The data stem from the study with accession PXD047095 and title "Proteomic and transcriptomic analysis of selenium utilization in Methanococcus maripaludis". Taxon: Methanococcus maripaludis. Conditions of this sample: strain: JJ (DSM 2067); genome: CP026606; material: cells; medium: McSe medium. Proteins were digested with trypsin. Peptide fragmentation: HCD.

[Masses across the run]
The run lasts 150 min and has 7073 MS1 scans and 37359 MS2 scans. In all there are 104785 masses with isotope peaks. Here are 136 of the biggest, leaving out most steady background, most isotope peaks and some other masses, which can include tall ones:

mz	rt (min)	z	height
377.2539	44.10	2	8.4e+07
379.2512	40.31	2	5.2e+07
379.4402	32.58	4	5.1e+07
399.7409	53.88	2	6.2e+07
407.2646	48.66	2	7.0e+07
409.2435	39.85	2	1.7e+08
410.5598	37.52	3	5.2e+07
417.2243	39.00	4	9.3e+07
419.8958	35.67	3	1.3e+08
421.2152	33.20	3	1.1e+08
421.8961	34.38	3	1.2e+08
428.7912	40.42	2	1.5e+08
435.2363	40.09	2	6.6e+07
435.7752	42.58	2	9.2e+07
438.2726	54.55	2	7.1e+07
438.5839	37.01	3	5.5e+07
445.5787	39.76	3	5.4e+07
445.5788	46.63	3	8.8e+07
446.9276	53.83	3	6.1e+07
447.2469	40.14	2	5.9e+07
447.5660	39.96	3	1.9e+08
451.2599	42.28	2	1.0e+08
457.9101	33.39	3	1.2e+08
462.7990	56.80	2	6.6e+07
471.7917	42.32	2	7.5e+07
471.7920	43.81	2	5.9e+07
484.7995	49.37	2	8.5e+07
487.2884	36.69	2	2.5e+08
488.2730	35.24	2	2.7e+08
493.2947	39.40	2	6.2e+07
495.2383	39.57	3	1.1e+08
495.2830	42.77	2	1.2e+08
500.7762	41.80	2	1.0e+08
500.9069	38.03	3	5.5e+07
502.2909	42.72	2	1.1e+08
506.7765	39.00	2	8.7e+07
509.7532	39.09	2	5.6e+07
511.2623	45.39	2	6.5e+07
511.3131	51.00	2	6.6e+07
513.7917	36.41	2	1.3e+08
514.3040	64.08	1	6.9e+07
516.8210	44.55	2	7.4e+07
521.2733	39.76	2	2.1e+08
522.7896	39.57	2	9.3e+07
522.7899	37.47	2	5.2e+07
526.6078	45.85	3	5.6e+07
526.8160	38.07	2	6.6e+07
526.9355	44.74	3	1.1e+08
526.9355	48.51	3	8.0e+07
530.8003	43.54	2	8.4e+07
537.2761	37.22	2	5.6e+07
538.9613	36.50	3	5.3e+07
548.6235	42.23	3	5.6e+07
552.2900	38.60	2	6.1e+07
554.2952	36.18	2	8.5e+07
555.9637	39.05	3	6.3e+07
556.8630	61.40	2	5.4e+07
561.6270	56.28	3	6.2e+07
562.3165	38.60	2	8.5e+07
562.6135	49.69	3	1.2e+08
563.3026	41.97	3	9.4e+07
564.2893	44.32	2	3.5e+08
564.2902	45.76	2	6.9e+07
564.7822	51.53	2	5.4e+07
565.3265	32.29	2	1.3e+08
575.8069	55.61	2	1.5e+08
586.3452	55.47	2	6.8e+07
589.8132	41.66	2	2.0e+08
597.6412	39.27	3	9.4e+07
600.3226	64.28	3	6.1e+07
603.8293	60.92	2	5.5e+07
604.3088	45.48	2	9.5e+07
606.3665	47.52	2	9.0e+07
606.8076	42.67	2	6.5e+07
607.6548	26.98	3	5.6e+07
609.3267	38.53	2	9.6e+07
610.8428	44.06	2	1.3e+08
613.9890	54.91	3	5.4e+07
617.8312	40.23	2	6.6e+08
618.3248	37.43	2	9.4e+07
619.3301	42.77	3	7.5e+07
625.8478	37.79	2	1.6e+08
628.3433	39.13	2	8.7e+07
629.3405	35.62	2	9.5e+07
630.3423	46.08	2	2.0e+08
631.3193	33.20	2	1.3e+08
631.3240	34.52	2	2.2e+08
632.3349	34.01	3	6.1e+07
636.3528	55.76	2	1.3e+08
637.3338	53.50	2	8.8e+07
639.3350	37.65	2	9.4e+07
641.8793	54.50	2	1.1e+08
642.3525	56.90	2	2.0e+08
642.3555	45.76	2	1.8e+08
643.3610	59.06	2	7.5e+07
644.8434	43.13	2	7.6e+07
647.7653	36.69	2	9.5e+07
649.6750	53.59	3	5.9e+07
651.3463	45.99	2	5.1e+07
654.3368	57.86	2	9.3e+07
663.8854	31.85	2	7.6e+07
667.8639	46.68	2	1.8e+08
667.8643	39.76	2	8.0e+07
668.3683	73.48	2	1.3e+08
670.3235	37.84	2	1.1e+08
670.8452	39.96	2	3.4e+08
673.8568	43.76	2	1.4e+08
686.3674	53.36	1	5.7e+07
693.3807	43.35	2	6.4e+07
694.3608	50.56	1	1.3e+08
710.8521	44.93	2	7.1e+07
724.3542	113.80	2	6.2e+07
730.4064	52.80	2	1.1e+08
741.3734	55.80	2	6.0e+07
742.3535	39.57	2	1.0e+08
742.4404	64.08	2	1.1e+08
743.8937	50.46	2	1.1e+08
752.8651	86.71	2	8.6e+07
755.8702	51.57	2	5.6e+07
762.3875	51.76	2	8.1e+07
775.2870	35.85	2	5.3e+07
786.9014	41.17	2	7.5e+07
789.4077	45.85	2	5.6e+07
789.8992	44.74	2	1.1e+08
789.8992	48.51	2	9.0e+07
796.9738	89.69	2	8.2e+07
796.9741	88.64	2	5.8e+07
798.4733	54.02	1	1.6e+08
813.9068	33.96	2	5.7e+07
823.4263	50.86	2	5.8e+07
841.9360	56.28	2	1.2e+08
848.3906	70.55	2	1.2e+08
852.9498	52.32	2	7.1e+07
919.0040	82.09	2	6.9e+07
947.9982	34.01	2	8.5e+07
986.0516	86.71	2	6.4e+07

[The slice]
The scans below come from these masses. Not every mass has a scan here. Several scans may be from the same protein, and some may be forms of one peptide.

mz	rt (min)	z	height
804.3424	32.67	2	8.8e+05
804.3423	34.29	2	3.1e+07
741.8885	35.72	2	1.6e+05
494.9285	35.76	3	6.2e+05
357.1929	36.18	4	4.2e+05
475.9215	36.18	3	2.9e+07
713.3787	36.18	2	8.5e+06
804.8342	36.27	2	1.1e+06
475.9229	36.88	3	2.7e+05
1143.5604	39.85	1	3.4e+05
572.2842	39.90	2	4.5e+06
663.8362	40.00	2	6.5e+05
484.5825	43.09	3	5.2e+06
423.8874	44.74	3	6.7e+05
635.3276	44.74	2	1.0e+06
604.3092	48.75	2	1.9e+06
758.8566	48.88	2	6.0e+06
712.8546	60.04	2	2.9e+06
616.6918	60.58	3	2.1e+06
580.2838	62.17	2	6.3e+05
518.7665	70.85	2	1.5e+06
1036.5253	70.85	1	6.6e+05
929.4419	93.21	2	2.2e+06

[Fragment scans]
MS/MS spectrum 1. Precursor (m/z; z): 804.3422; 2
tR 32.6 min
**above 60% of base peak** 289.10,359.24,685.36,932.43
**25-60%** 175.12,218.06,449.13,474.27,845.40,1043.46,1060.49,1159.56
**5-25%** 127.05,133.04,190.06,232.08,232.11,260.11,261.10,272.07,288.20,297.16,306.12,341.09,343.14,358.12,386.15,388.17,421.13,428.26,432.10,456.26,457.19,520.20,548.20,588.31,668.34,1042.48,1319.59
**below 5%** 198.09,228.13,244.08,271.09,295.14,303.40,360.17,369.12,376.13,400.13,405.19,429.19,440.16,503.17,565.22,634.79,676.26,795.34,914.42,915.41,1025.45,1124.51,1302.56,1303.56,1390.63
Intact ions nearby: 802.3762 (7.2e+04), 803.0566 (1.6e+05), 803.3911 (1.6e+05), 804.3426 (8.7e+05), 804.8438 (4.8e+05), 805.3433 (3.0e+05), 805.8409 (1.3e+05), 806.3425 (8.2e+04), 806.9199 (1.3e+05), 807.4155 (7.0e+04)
Best candidate: C(cam)GAC(cam)VQSC(cam)PNDALR - firm, 99%
Fragment matches: {"133.04": "a1", "175.12": "y1", "190.06": "a2", "218.06": "b2", "228.13": "internal-VQ", "232.08": "internal-AC(cam)", "232.11": "internal-C(cam)V-CO", "260.11": "internal-C(cam)V", "261.10": "a3", "271.09": "b3-H2O", "288.20": "y2", "289.10": "b3", "358.12": "internal-QSC(cam)-H2O", "359.24": "y3", "376.13": "internal-QSC(cam)", "388.17": "internal-C(cam)VQ", "421.13": "a4", "449.13": "b4", "456.26": "y4-H2O", "474.27": "y4", "520.20": "a5", "548.20": "b5", "588.31": "y5", "668.34": "y6-NH3", "676.26": "b6", "685.36": "y6", "795.34": "prec-H2O²⁺", "845.40": "y7", "914.42": "y8-H2O", "915.41": "y8-NH3", "932.43": "y8", "1042.48": "y9-H2O", "1043.46": "y9-NH3", "1060.49": "y9", "1159.56": "y10", "1302.56": "y11-NH3", "1303.56": "y11-NH3 M+1", "1319.59": "y11", "1390.63": "y12"}

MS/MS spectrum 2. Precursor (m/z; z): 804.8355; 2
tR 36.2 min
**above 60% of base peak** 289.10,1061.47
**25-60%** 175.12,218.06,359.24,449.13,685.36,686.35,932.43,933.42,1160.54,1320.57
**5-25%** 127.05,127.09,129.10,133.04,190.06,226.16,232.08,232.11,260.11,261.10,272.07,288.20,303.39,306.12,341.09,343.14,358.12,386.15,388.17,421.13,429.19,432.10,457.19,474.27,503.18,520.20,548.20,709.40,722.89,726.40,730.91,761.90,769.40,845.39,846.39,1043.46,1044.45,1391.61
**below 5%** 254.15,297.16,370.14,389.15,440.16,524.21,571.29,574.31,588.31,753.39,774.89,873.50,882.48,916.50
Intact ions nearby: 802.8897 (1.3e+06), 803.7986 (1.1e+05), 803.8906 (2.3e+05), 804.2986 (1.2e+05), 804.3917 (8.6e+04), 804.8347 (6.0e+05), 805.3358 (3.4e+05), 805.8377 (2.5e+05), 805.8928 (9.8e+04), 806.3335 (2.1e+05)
Relative to scan 1, the neutral mass is about 0.99 Da heavier. Recurring here: that scan's y1, y2, y3, y4, y5, y6, y7 and y8. Moved by the same mass: that scan's y9 to 1061.47, y10 to 1160.54, y11 to 1320.57, y12 to 1391.61.
Best candidate: C(cam)GAC(cam)VQ(deam)SC(cam)PNDALR - fair, 70% / C(cam)GAC(cam)VQSC(cam)PN(deam)DALR - speculative, 25%
Localization is not certain.
Fragment matches under the best match: {"133.04": "a1", "175.12": "y1", "190.06": "a2", "218.06": "b2", "232.08": "internal-AC(cam)", "232.11": "internal-C(cam)V-CO", "260.11": "internal-C(cam)V", "261.10": "a3", "288.20": "y2", "289.10": "b3", "359.24": "y3", "388.17": "internal-GAC(cam)V", "389.15": "internal-C(cam)VQ(deam)", "421.13": "a4", "449.13": "b4", "474.27": "y4", "520.20": "a5", "548.20": "b5", "571.29": "y5-NH3", "588.31": "y5", "685.36": "y6", "845.39": "y7", "932.43": "y8", "1043.46": "y9-H2O", "1044.45": "y9-NH3", "1061.47": "y9", "1160.54": "y10", "1320.57": "y11", "1391.61": "y12"}

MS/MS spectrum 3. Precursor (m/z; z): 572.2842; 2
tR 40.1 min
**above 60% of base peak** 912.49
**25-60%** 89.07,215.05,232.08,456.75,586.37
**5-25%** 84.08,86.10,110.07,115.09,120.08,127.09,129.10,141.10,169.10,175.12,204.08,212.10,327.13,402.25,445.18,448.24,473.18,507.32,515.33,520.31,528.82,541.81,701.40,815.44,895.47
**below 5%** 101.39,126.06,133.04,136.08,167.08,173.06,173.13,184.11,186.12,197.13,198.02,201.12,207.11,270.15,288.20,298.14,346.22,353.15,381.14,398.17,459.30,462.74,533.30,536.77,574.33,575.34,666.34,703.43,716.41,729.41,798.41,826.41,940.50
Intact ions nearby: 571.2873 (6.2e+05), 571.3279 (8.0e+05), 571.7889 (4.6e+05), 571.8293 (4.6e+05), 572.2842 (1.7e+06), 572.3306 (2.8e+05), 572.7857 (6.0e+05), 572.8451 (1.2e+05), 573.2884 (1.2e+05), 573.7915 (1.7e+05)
Best candidate: AC(cam)PNDALNLR - firm, 99%
Fragment matches: {"86.10": "immonium L/I", "133.04": "immonium C(cam)", "175.12": "y1", "184.11": "internal-PN-CO", "204.08": "a2", "212.10": "internal-PN", "232.08": "b2", "288.20": "y2", "327.13": "internal-PND", "398.17": "internal-PNDA", "402.25": "y3", "448.24": "y8-NH3²⁺", "456.75": "y8²⁺", "515.33": "y4", "536.77": "y9²⁺", "586.37": "y5", "701.40": "y6", "798.41": "y7-NH3", "815.44": "y7", "895.47": "y8-NH3", "912.49": "y8"}

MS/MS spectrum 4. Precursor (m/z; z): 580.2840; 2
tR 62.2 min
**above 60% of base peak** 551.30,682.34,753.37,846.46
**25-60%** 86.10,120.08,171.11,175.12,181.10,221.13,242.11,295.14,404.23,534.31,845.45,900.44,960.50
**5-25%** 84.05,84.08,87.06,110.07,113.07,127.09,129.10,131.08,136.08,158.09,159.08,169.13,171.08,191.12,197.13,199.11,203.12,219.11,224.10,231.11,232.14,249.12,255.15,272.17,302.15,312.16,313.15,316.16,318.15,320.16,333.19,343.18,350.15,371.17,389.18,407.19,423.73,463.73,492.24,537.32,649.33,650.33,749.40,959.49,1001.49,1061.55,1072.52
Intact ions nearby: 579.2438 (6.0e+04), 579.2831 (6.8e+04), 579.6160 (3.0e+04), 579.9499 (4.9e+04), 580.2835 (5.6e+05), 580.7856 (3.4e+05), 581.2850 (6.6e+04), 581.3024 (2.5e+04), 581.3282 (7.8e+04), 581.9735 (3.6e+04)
Best candidate: ASTFAMFATGR - firm, 99%
Fragment matches: {"120.08": "immonium F", "131.08": "a2", "158.09": "y1-NH3", "159.08": "b2", "175.12": "y1", "191.12": "internal-FA-CO", "219.11": "internal-FA", "221.13": "internal-TF-CO", "231.11": "internal-TF-H2O", "232.14": "y2", "242.11": "b3-H2O", "249.12": "internal-TF", "302.15": "internal-TFA-H2O", "316.16": "y3-NH3", "320.16": "internal-TFA", "333.19": "y3", "350.15": "internal-FAM", "389.18": "b4-H2O", "404.23": "y4", "407.19": "b4", "492.24": "y9-H2O²⁺", "551.30": "y5", "682.34": "y6", "753.37": "y7", "900.44": "y8", "1001.49": "y9"}

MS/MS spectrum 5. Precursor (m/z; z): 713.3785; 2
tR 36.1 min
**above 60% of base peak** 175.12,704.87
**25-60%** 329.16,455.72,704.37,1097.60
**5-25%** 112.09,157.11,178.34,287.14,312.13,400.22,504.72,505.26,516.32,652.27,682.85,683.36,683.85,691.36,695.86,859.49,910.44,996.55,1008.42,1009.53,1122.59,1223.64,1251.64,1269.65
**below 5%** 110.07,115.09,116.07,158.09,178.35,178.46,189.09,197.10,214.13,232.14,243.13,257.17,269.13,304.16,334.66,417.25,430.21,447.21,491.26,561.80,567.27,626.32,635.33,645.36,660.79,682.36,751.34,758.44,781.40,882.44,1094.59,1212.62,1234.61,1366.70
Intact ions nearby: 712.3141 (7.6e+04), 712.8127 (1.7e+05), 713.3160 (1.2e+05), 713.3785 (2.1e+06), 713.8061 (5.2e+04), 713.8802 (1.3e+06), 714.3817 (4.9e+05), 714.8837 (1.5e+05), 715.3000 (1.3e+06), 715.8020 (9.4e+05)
Best candidate: RGDTHTIEVLER - firm, 99%
Fragment matches: {"110.07": "immonium H", "112.09": "immonium R-NH3", "157.11": "y1-H2O", "158.09": "y1-NH3", "175.12": "y1", "197.10": "b2-NH3", "214.13": "b2", "243.13": "internal-IE", "287.14": "y2-NH3", "304.16": "y2", "312.13": "b3-NH3", "329.16": "b3", "334.66": "b6²⁺", "400.22": "y3-NH3", "417.25": "y3", "430.21": "b4", "447.21": "b8-NH3²⁺", "455.72": "b8²⁺", "505.26": "b9²⁺", "516.32": "y4", "561.80": "b10²⁺", "567.27": "b5", "626.32": "b11²⁺", "635.33": "y11²⁺", "645.36": "y5", "704.37": "prec-H2O²⁺", "704.87": "prec-NH3²⁺", "758.44": "y6", "781.40": "b7", "859.49": "y7", "882.44": "a8", "910.44": "b8", "996.55": "y8", "1094.59": "a10", "1097.60": "y9", "1122.59": "b10", "1212.62": "y10", "1223.64": "a11", "1234.61": "b11-NH3", "1251.64": "b11", "1269.65": "y11"}

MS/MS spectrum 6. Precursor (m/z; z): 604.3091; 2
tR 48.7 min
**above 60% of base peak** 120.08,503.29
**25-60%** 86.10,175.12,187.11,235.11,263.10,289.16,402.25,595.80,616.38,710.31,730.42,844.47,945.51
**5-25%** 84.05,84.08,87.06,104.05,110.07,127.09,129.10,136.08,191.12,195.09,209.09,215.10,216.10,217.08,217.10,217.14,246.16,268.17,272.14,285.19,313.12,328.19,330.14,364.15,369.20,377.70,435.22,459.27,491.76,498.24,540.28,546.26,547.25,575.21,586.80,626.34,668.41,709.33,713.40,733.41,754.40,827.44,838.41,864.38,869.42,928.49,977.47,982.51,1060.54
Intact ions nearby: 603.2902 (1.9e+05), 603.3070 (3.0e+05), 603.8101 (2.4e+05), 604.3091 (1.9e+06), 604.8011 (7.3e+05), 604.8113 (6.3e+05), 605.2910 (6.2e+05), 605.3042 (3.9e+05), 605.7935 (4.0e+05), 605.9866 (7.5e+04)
Best candidate: FDTNNLTINR - tentative, 50% / FDTNNITINR - tentative, 50%
The sequence fits with Ile and with Leu.
Fragment matches under the best match: {"86.10": "immonium L/I", "87.06": "immonium N", "120.08": "immonium F", "175.12": "y1", "216.10": "internal-TN", "217.08": "internal-DT", "235.11": "a2", "263.10": "b2", "272.14": "y2-NH3", "289.16": "y2", "330.14": "internal-TNN", "364.15": "b3", "402.25": "y3", "503.29": "y4", "575.21": "b5-NH3", "595.80": "prec-NH3²⁺", "616.38": "y5", "713.40": "y6-NH3", "730.42": "y6", "827.44": "y7-NH3", "844.47": "y7", "928.49": "y8-NH3", "945.51": "y8", "1060.54": "y9"}

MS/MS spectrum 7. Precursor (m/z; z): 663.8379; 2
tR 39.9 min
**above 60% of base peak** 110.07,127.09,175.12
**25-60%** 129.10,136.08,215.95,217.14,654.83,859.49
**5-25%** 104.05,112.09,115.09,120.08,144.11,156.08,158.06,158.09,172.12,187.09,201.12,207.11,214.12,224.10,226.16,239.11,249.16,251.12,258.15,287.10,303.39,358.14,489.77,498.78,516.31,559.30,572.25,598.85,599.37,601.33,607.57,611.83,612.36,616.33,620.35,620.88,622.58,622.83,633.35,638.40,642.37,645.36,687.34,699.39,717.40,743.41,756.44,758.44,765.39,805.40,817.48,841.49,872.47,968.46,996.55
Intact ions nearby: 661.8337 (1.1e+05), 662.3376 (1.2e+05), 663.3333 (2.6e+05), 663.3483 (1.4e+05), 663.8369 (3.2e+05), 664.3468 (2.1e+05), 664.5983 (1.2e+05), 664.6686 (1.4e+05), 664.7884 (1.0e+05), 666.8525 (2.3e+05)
Best candidate: GD(cam)THTIEVLER - tentative, 40% / (cam)-GDTHTIEVLER - speculative, 30%
Localization is not certain.
Fragment matches under the best match: {"110.07": "immonium H", "112.09": "immonium R-NH3", "158.09": "y1-NH3", "175.12": "y1", "489.77": "y8-H2O²⁺", "498.78": "y8²⁺", "516.31": "y4", "645.36": "y5", "654.83": "prec-H2O²⁺", "758.44": "y6", "859.49": "y7", "996.55": "y8"}

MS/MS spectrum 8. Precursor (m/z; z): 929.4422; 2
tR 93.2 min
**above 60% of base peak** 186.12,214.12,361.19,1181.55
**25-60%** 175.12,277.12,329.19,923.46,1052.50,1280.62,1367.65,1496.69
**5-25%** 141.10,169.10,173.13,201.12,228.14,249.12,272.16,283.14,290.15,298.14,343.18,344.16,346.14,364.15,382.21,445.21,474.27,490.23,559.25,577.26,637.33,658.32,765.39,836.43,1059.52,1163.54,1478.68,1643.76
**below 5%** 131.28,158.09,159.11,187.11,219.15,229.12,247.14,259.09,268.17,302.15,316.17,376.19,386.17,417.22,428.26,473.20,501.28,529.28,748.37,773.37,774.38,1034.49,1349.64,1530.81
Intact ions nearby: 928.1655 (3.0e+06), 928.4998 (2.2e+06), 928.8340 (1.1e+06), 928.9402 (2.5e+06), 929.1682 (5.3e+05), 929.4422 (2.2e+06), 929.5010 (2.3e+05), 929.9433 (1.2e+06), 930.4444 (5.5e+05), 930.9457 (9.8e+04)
Best candidate: NVFESVEESAQYIADR via the M+1 peak - firm, 99%
Fragment matches: {"158.09": "y1-NH3", "159.11": "internal-SV-CO", "169.10": "internal-SV-H2O", "175.12": "y1", "186.12": "a2", "187.11": "internal-SV", "201.12": "internal-VE-CO", "214.12": "b2", "219.15": "internal-VF-CO", "229.12": "internal-VE", "247.14": "internal-VF", "249.12": "internal-FE-CO", "259.09": "internal-EE", "277.12": "internal-FE", "290.15": "y2", "343.18": "b3-H2O", "344.16": "b3-NH3", "346.14": "internal-FES-H2O", "361.19": "b3", "364.15": "internal-FES", "376.19": "internal-VFE", "473.20": "b4-NH3", "474.27": "y4", "490.23": "b4", "559.25": "b5-H2O", "577.26": "b5", "637.33": "y5", "658.32": "b6-H2O", "748.37": "y6-NH3", "765.39": "y6", "836.43": "y7", "923.46": "y8", "1034.49": "y9-H2O", "1052.50": "y9", "1163.54": "y10-H2O", "1181.55": "y10", "1280.62": "y11", "1349.64": "y12-H2O", "1367.65": "y12", "1478.68": "b13-H2O", "1496.69": "b13", "1643.76": "y14"}

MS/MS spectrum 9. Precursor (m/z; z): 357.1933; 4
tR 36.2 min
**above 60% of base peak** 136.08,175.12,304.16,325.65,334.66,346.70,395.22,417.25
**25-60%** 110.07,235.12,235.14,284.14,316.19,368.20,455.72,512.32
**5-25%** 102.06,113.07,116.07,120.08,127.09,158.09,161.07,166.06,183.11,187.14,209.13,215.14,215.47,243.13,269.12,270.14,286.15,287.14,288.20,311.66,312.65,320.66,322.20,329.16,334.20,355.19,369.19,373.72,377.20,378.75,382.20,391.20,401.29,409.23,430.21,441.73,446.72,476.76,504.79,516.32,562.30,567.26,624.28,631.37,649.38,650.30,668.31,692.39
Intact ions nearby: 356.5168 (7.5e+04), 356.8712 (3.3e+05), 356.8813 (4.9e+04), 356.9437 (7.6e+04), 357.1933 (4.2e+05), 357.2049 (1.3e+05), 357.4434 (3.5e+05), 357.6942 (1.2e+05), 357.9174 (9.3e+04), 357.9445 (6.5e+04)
The same neutral mass as scan 5, at another charge and at about the same time. Shared peaks include that scan's b4, b5, b6²⁺, b8²⁺, y1, y2, y3 and y4.
Best candidate: RGDTHTIEVLER - firm, 99%
Fragment matches: {"102.06": "immonium E", "110.07": "immonium H", "158.09": "y1-NH3", "175.12": "y1", "187.14": "internal-TI-CO", "209.13": "y3²⁺", "215.14": "internal-TI", "243.13": "internal-IE", "284.14": "b5²⁺", "286.15": "y2-H2O", "287.14": "y2-NH3", "304.16": "y2", "325.65": "b6-H2O²⁺", "329.16": "b3", "334.66": "b6²⁺", "382.20": "b7-H2O²⁺", "391.20": "b7²⁺", "417.25": "y3", "430.21": "b4", "446.72": "b8-H2O²⁺", "455.72": "b8²⁺", "516.32": "y4", "567.26": "b5", "650.30": "b6-H2O", "668.31": "b6"}

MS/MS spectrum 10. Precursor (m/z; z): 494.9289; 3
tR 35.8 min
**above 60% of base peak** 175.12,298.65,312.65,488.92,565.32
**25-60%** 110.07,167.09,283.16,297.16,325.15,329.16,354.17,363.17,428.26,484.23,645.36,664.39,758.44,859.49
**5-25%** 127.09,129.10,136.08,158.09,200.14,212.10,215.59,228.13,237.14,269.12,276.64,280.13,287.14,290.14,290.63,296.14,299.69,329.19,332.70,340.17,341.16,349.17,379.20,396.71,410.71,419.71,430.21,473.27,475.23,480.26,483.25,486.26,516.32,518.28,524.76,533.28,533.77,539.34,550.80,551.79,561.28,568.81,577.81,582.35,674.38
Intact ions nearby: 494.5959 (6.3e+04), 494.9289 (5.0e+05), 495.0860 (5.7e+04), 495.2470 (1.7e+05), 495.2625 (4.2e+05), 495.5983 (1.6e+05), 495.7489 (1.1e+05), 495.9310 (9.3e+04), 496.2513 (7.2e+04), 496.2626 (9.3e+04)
Compared with scan 9, the neutral mass is about 57.02 Da heavier. Shared peaks include that scan's b3, b4, y1 and y4. Moved by the same mass, divided by the ion's charge: that scan's b5²⁺ to 312.65, b6²⁺ to 363.17, b7²⁺ to 419.71, b8²⁺ to 484.23.
Best candidate: RGDTH(cam)TIEVLER - good, 90%
Fragment matches: {"110.07": "immonium H", "158.09": "y1-NH3", "175.12": "y1", "287.14": "y2-NH3", "296.14": "internal-TH(cam)", "312.65": "b5²⁺", "329.16": "b3", "354.17": "b6-H2O²⁺", "363.17": "b6²⁺", "410.71": "b7-H2O²⁺", "419.71": "b7²⁺", "430.21": "b4", "475.23": "b8-H2O²⁺", "484.23": "b8²⁺", "488.92": "prec-H2O³⁺", "516.32": "y4", "518.28": "y8-H2O²⁺", "524.76": "b9-H2O²⁺", "533.77": "b9²⁺", "568.81": "y9-H2O²⁺", "577.81": "y9²⁺", "645.36": "y5", "758.44": "y6", "859.49": "y7"}

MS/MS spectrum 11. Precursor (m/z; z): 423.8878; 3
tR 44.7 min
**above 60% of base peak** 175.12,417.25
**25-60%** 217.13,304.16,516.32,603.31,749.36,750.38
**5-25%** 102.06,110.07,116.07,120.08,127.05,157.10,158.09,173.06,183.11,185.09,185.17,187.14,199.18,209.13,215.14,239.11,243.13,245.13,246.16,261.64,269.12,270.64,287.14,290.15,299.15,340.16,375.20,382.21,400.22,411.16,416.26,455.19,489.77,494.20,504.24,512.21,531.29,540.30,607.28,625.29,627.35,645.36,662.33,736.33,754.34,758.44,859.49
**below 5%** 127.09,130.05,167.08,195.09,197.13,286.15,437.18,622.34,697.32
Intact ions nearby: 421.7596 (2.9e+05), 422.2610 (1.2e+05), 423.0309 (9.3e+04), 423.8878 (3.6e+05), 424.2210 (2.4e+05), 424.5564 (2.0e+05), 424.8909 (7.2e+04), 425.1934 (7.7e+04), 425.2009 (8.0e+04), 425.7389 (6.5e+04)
Against scan 5, the neutral mass is about 156.10 Da lighter. The peaks in common include that scan's y1, y2, y3, y4, y5, y6 and y7. Shifted by that mass: that scan's b3 to 173.06 (b2 here), b5 to 411.16 (b4 here), b7 to 625.29 (b6 here), b8 to 754.34 (b7 here).
Best candidate: GDTHTIEVLER - firm, 99%
Fragment matches: {"102.06": "immonium E", "110.07": "immonium H", "158.09": "y1-NH3", "173.06": "b2", "175.12": "y1", "187.14": "internal-TI-CO", "197.13": "internal-TI-H2O", "209.13": "y3²⁺", "215.14": "internal-TI", "239.11": "internal-TH", "243.13": "internal-IE", "286.15": "y2-H2O", "287.14": "y2-NH3", "304.16": "y2", "340.16": "internal-THT", "400.22": "y3-NH3", "411.16": "b4", "417.25": "y3", "455.19": "internal-DTHT", "489.77": "y8-H2O²⁺", "494.20": "b5-H2O", "512.21": "b5", "516.32": "y4", "540.30": "y9-H2O²⁺", "607.28": "b6-H2O", "625.29": "b6", "627.35": "y5-H2O", "645.36": "y5", "736.33": "b7-H2O", "754.34": "b7", "758.44": "y6", "859.49": "y7"}

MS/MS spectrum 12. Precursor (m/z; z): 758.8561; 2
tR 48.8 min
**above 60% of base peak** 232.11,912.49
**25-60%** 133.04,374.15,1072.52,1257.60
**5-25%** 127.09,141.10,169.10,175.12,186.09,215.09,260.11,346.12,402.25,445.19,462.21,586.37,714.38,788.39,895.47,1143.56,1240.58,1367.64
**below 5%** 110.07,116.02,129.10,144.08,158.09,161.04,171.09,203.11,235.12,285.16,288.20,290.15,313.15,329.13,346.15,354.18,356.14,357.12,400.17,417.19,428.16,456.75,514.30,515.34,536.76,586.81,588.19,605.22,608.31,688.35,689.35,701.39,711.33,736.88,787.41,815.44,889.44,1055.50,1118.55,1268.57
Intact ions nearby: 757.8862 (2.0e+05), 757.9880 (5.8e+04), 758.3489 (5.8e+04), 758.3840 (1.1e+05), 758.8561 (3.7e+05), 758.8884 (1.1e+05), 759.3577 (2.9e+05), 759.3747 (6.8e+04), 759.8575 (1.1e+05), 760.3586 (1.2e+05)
Relative to scan 3, the neutral mass is about 373.14 Da heavier. Shared peaks include scan 3's y2, y3, y5, y6, y7, y8, y8²⁺ and y9²⁺. Moved by the same mass: that scan's b2 to 605.22 (b5 here).
Best candidate: C(cam)VNAC(cam)PNDALNLR - firm, 99%
Fragment matches: {"133.04": "a1", "158.09": "y1-NH3", "175.12": "y1", "186.09": "internal-NA", "232.11": "a2", "260.11": "b2", "285.16": "internal-VNA", "288.20": "y2", "329.13": "internal-AC(cam)P", "346.12": "internal-NAC(cam)", "346.15": "a3", "356.14": "b3-H2O", "357.12": "b3-NH3", "374.15": "b3", "402.25": "y3", "417.19": "a4", "428.16": "b4-NH3", "445.19": "b4", "456.75": "y8²⁺", "536.76": "y9²⁺", "586.37": "y5", "588.19": "b5-NH3", "605.22": "b5", "701.39": "y6", "815.44": "y7", "895.47": "y8-NH3", "912.49": "y8", "1055.50": "y9-NH3", "1072.52": "y9", "1143.56": "y10", "1240.58": "y11-NH3", "1257.60": "y11"}

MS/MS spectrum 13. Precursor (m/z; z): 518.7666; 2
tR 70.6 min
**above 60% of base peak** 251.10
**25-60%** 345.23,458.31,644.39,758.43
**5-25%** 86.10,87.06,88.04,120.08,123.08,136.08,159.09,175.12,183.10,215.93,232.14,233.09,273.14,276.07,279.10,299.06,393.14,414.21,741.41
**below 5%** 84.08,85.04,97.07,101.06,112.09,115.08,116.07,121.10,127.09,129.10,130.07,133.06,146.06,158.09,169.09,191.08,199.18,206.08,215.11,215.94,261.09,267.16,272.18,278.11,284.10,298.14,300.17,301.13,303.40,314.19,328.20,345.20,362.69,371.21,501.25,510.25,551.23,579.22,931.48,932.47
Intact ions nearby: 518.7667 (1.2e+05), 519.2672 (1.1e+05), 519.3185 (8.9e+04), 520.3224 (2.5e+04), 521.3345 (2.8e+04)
Best candidate: DYNWLIGR - firm, 99%
Fragment matches: {"86.10": "immonium L/I", "87.06": "immonium N", "88.04": "a1", "112.09": "immonium R-NH3", "136.08": "immonium Y", "158.09": "y1-NH3", "159.09": "immonium W", "175.12": "y1", "215.11": "y2-NH3", "232.14": "y2", "251.10": "a2", "261.09": "b2-H2O", "272.18": "internal-WL-CO", "273.14": "internal-NW-CO", "278.11": "internal-YN", "279.10": "b2", "300.17": "internal-WL", "301.13": "internal-NW", "314.19": "y5-NH3²⁺", "328.20": "y3-NH3", "345.23": "y3", "371.21": "y6-NH3²⁺", "393.14": "b3", "414.21": "internal-NWL", "458.31": "y4", "510.25": "prec-NH3²⁺", "551.23": "a4", "579.22": "b4", "644.39": "y5", "741.41": "y6-NH3", "758.43": "y6"}

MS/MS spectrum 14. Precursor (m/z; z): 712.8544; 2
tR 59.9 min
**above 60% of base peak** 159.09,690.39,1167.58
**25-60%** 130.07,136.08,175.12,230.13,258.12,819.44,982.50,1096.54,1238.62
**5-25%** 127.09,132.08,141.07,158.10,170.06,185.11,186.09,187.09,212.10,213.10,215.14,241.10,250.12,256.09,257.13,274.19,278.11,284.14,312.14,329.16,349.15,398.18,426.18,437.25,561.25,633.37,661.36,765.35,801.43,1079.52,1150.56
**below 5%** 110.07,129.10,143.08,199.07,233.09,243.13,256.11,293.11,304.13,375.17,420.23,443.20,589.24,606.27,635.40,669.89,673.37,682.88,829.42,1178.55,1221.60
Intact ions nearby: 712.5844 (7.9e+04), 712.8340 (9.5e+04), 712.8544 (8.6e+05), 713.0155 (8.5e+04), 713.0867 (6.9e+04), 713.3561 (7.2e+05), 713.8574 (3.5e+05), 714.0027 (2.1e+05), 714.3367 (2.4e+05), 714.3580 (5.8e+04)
Best candidate: WAANYEGPVYVR - firm, 99%
Fragment matches: {"136.08": "immonium Y", "143.08": "internal-AA", "159.09": "immonium W", "175.12": "y1", "186.09": "internal-AN", "230.13": "a2", "250.12": "internal-NY-CO", "257.13": "internal-AAN", "258.12": "b2", "274.19": "y2", "278.11": "internal-NY", "293.11": "internal-YE", "329.16": "b3", "349.15": "internal-ANY", "420.23": "y3-NH3", "426.18": "b4-NH3", "437.25": "y3", "443.20": "b4", "589.24": "b5-NH3", "606.27": "b5", "633.37": "y5", "673.37": "y6-NH3", "690.39": "y6", "801.43": "y7-H2O", "819.44": "y7", "982.50": "y8", "1079.52": "y9-NH3", "1096.54": "y9", "1150.56": "y10-NH3", "1167.58": "y10", "1221.60": "y11-NH3", "1238.62": "y11"}

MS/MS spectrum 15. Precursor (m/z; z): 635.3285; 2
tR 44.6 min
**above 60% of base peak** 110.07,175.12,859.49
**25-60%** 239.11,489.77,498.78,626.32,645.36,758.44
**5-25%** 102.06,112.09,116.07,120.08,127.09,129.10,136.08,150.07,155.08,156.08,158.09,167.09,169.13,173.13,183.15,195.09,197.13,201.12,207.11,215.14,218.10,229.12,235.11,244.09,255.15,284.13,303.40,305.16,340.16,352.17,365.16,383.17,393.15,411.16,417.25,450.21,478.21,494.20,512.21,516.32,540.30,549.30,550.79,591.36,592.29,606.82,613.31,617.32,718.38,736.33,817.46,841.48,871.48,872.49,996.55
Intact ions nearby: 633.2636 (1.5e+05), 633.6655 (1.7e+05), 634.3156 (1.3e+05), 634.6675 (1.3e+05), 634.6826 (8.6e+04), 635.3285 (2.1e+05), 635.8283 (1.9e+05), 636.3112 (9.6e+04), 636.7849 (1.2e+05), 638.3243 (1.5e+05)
The same neutral mass as scan 11, in a different charge state and at about the same time. The peaks in common include scan 11's b4, b5, y1, y3, y4, y5, y6 and y7.
Best candidate: GDTHTIEVLER - firm, 99%
Fragment matches: {"102.06": "immonium E", "110.07": "immonium H", "112.09": "immonium R-NH3", "158.09": "y1-NH3", "175.12": "y1", "197.13": "internal-TI-H2O", "201.12": "internal-EV-CO", "215.14": "internal-TI", "229.12": "internal-EV", "239.11": "internal-TH", "340.16": "internal-THT", "383.17": "a4", "393.15": "b4-H2O", "411.16": "b4", "417.25": "y3", "489.77": "y8-H2O²⁺", "494.20": "b5-H2O", "498.78": "y8²⁺", "512.21": "b5", "516.32": "y4", "540.30": "y9-H2O²⁺", "549.30": "y9²⁺", "606.82": "y10²⁺", "626.32": "prec-H2O²⁺", "645.36": "y5", "736.33": "b7-H2O", "758.44": "y6", "841.48": "y7-H2O", "859.49": "y7", "996.55": "y8"}

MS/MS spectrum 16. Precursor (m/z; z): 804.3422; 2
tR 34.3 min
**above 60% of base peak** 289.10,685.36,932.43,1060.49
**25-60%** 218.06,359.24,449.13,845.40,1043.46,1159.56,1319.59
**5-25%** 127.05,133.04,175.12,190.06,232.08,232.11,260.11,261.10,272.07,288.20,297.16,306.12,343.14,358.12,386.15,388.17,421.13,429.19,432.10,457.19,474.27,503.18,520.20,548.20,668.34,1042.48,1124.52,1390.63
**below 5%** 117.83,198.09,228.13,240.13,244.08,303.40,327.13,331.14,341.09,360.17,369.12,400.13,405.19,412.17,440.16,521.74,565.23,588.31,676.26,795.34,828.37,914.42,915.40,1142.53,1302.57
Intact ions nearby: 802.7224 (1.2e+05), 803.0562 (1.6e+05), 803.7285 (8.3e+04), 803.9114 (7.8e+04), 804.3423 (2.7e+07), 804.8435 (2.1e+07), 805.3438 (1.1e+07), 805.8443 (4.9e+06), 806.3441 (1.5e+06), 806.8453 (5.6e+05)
The same precursor as scan 1, but 2 min later. Shared peaks include that scan's y5, y6, y7, y8, y9, y10, y11 and y12.
Best candidate: C(cam)GAC(cam)VQSC(cam)PNDALR - firm, 99%
Fragment matches: {"133.04": "a1", "175.12": "y1", "190.06": "a2", "218.06": "b2", "228.13": "internal-VQ", "232.08": "internal-AC(cam)", "232.11": "internal-C(cam)V-CO", "260.11": "internal-C(cam)V", "261.10": "a3", "288.20": "y2", "289.10": "b3", "327.13": "internal-PND", "331.14": "internal-AC(cam)V", "359.24": "y3", "388.17": "internal-C(cam)VQ", "421.13": "a4", "449.13": "b4", "474.27": "y4", "520.20": "a5", "521.74": "y9-H2O²⁺", "548.20": "b5", "588.31": "y5", "668.34": "y6-NH3", "676.26": "b6", "685.36": "y6", "795.34": "prec-H2O²⁺", "828.37": "y7-NH3", "845.40": "y7", "914.42": "y8-H2O", "915.40": "y8-NH3", "932.43": "y8", "1042.48": "y9-H2O", "1043.46": "y9-NH3", "1060.49": "y9", "1142.53": "y10-NH3", "1159.56": "y10", "1302.57": "y11-NH3", "1319.59": "y11", "1390.63": "y12"}

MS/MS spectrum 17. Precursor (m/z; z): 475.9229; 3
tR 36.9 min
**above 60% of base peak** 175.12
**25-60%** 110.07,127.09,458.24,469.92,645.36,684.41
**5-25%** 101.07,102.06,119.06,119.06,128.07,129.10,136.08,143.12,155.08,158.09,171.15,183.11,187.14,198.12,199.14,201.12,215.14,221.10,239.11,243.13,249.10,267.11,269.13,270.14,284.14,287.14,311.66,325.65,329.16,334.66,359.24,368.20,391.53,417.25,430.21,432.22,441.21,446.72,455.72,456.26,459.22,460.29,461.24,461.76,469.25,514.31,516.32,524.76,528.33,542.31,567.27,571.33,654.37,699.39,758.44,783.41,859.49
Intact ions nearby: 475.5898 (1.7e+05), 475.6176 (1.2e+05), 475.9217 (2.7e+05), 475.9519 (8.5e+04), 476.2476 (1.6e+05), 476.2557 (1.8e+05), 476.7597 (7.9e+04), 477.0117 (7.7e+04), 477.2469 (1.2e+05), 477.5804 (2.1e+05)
The same neutral mass as scan 9, in a different charge state. Shared peaks include scan 9's b4, b5, b5²⁺, b6²⁺, b8²⁺, y1, y3 and y4.
Best candidate: RGDTHTIEVLER - firm, 99%
Fragment matches: {"102.06": "immonium E", "110.07": "immonium H", "158.09": "y1-NH3", "175.12": "y1", "284.14": "b5²⁺", "287.14": "y2-NH3", "325.65": "b6-H2O²⁺", "329.16": "b3", "334.66": "b6²⁺", "417.25": "y3", "430.21": "b4", "446.72": "b8-H2O²⁺", "455.72": "b8²⁺", "469.92": "prec-H2O³⁺", "516.32": "y4", "567.27": "b5", "645.36": "y5", "758.44": "y6", "859.49": "y7"}

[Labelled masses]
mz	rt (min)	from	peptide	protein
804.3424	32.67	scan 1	C(cam)GAC(cam)VQSC(cam)PNDALR	vhcB
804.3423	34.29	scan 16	C(cam)GAC(cam)VQSC(cam)PNDALR	vhcB
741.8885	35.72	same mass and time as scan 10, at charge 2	RGDTH(cam)TIEVLER	DNA topoisomerase I (A0A2L1CAL8)
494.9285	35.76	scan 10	RGDTH(cam)TIEVLER	DNA topoisomerase I (A0A2L1CAL8)
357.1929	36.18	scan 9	RGDTHTIEVLER	DNA topoisomerase I (A0A2L1CAL8)
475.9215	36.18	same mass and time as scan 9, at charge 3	RGDTHTIEVLER	DNA topoisomerase I (A0A2L1CAL8)
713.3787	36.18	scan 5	RGDTHTIEVLER	DNA topoisomerase I (A0A2L1CAL8)
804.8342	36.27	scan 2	C(cam)GAC(cam)VQ(deam)SC(cam)PNDALR (site uncertain)	vhcB
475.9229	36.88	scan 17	RGDTHTIEVLER	DNA topoisomerase I (A0A2L1CAL8)
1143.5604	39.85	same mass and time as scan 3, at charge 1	AC(cam)PNDALNLR	vhcB
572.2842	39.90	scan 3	AC(cam)PNDALNLR	vhcB
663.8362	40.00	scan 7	GD(cam)THTIEVLER (only a guess)	DNA topoisomerase I (A0A2L1CAL8), if the peptide is right
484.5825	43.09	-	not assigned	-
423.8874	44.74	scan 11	GDTHTIEVLER	DNA topoisomerase I (A0A2L1CAL8)
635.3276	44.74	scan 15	GDTHTIEVLER	DNA topoisomerase I (A0A2L1CAL8)
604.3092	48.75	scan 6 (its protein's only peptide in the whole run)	FDTNNLTINR (I or L uncertain)	Putative cell wall-binding protein (A0A7J9S542) (rests on one peptide)
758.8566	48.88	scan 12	C(cam)VNAC(cam)PNDALNLR	vhcB
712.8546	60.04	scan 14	WAANYEGPVYVR	dxs
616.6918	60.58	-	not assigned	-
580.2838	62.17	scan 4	ASTFAMFATGR	dxs
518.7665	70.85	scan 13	DYNWLIGR	DNA topoisomerase I (A0A2L1CAL8)
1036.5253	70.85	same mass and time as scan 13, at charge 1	DYNWLIGR	DNA topoisomerase I (A0A2L1CAL8)
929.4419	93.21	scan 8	NVFESVEESAQYIADR via the M+1 peak	DNA topoisomerase I (A0A2L1CAL8)

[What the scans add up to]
- Scans 1, 2, 3, 12 and 16: 3 peptides of Ferredoxin (vhcB, A0A2L1C891). These scans cover residues 38-50 and 313-326 of its 397 residues.
- Scans 4 and 14: 2 peptides of 1-deoxy-D-xylulose-5-phosphate synthase (dxs, A0A2L1CCQ2). These scans cover residues 76-86 and 152-163 of its 312 residues.
- Scans 5, 8, 9, 10, 11, 13, 15 and 17: 4 peptides of DNA topoisomerase I (HNP87_001075, A0A2L1CAL8). These scans cover residues 128-139 and 144-167 of its 290 residues. Scan 7 may belong here too.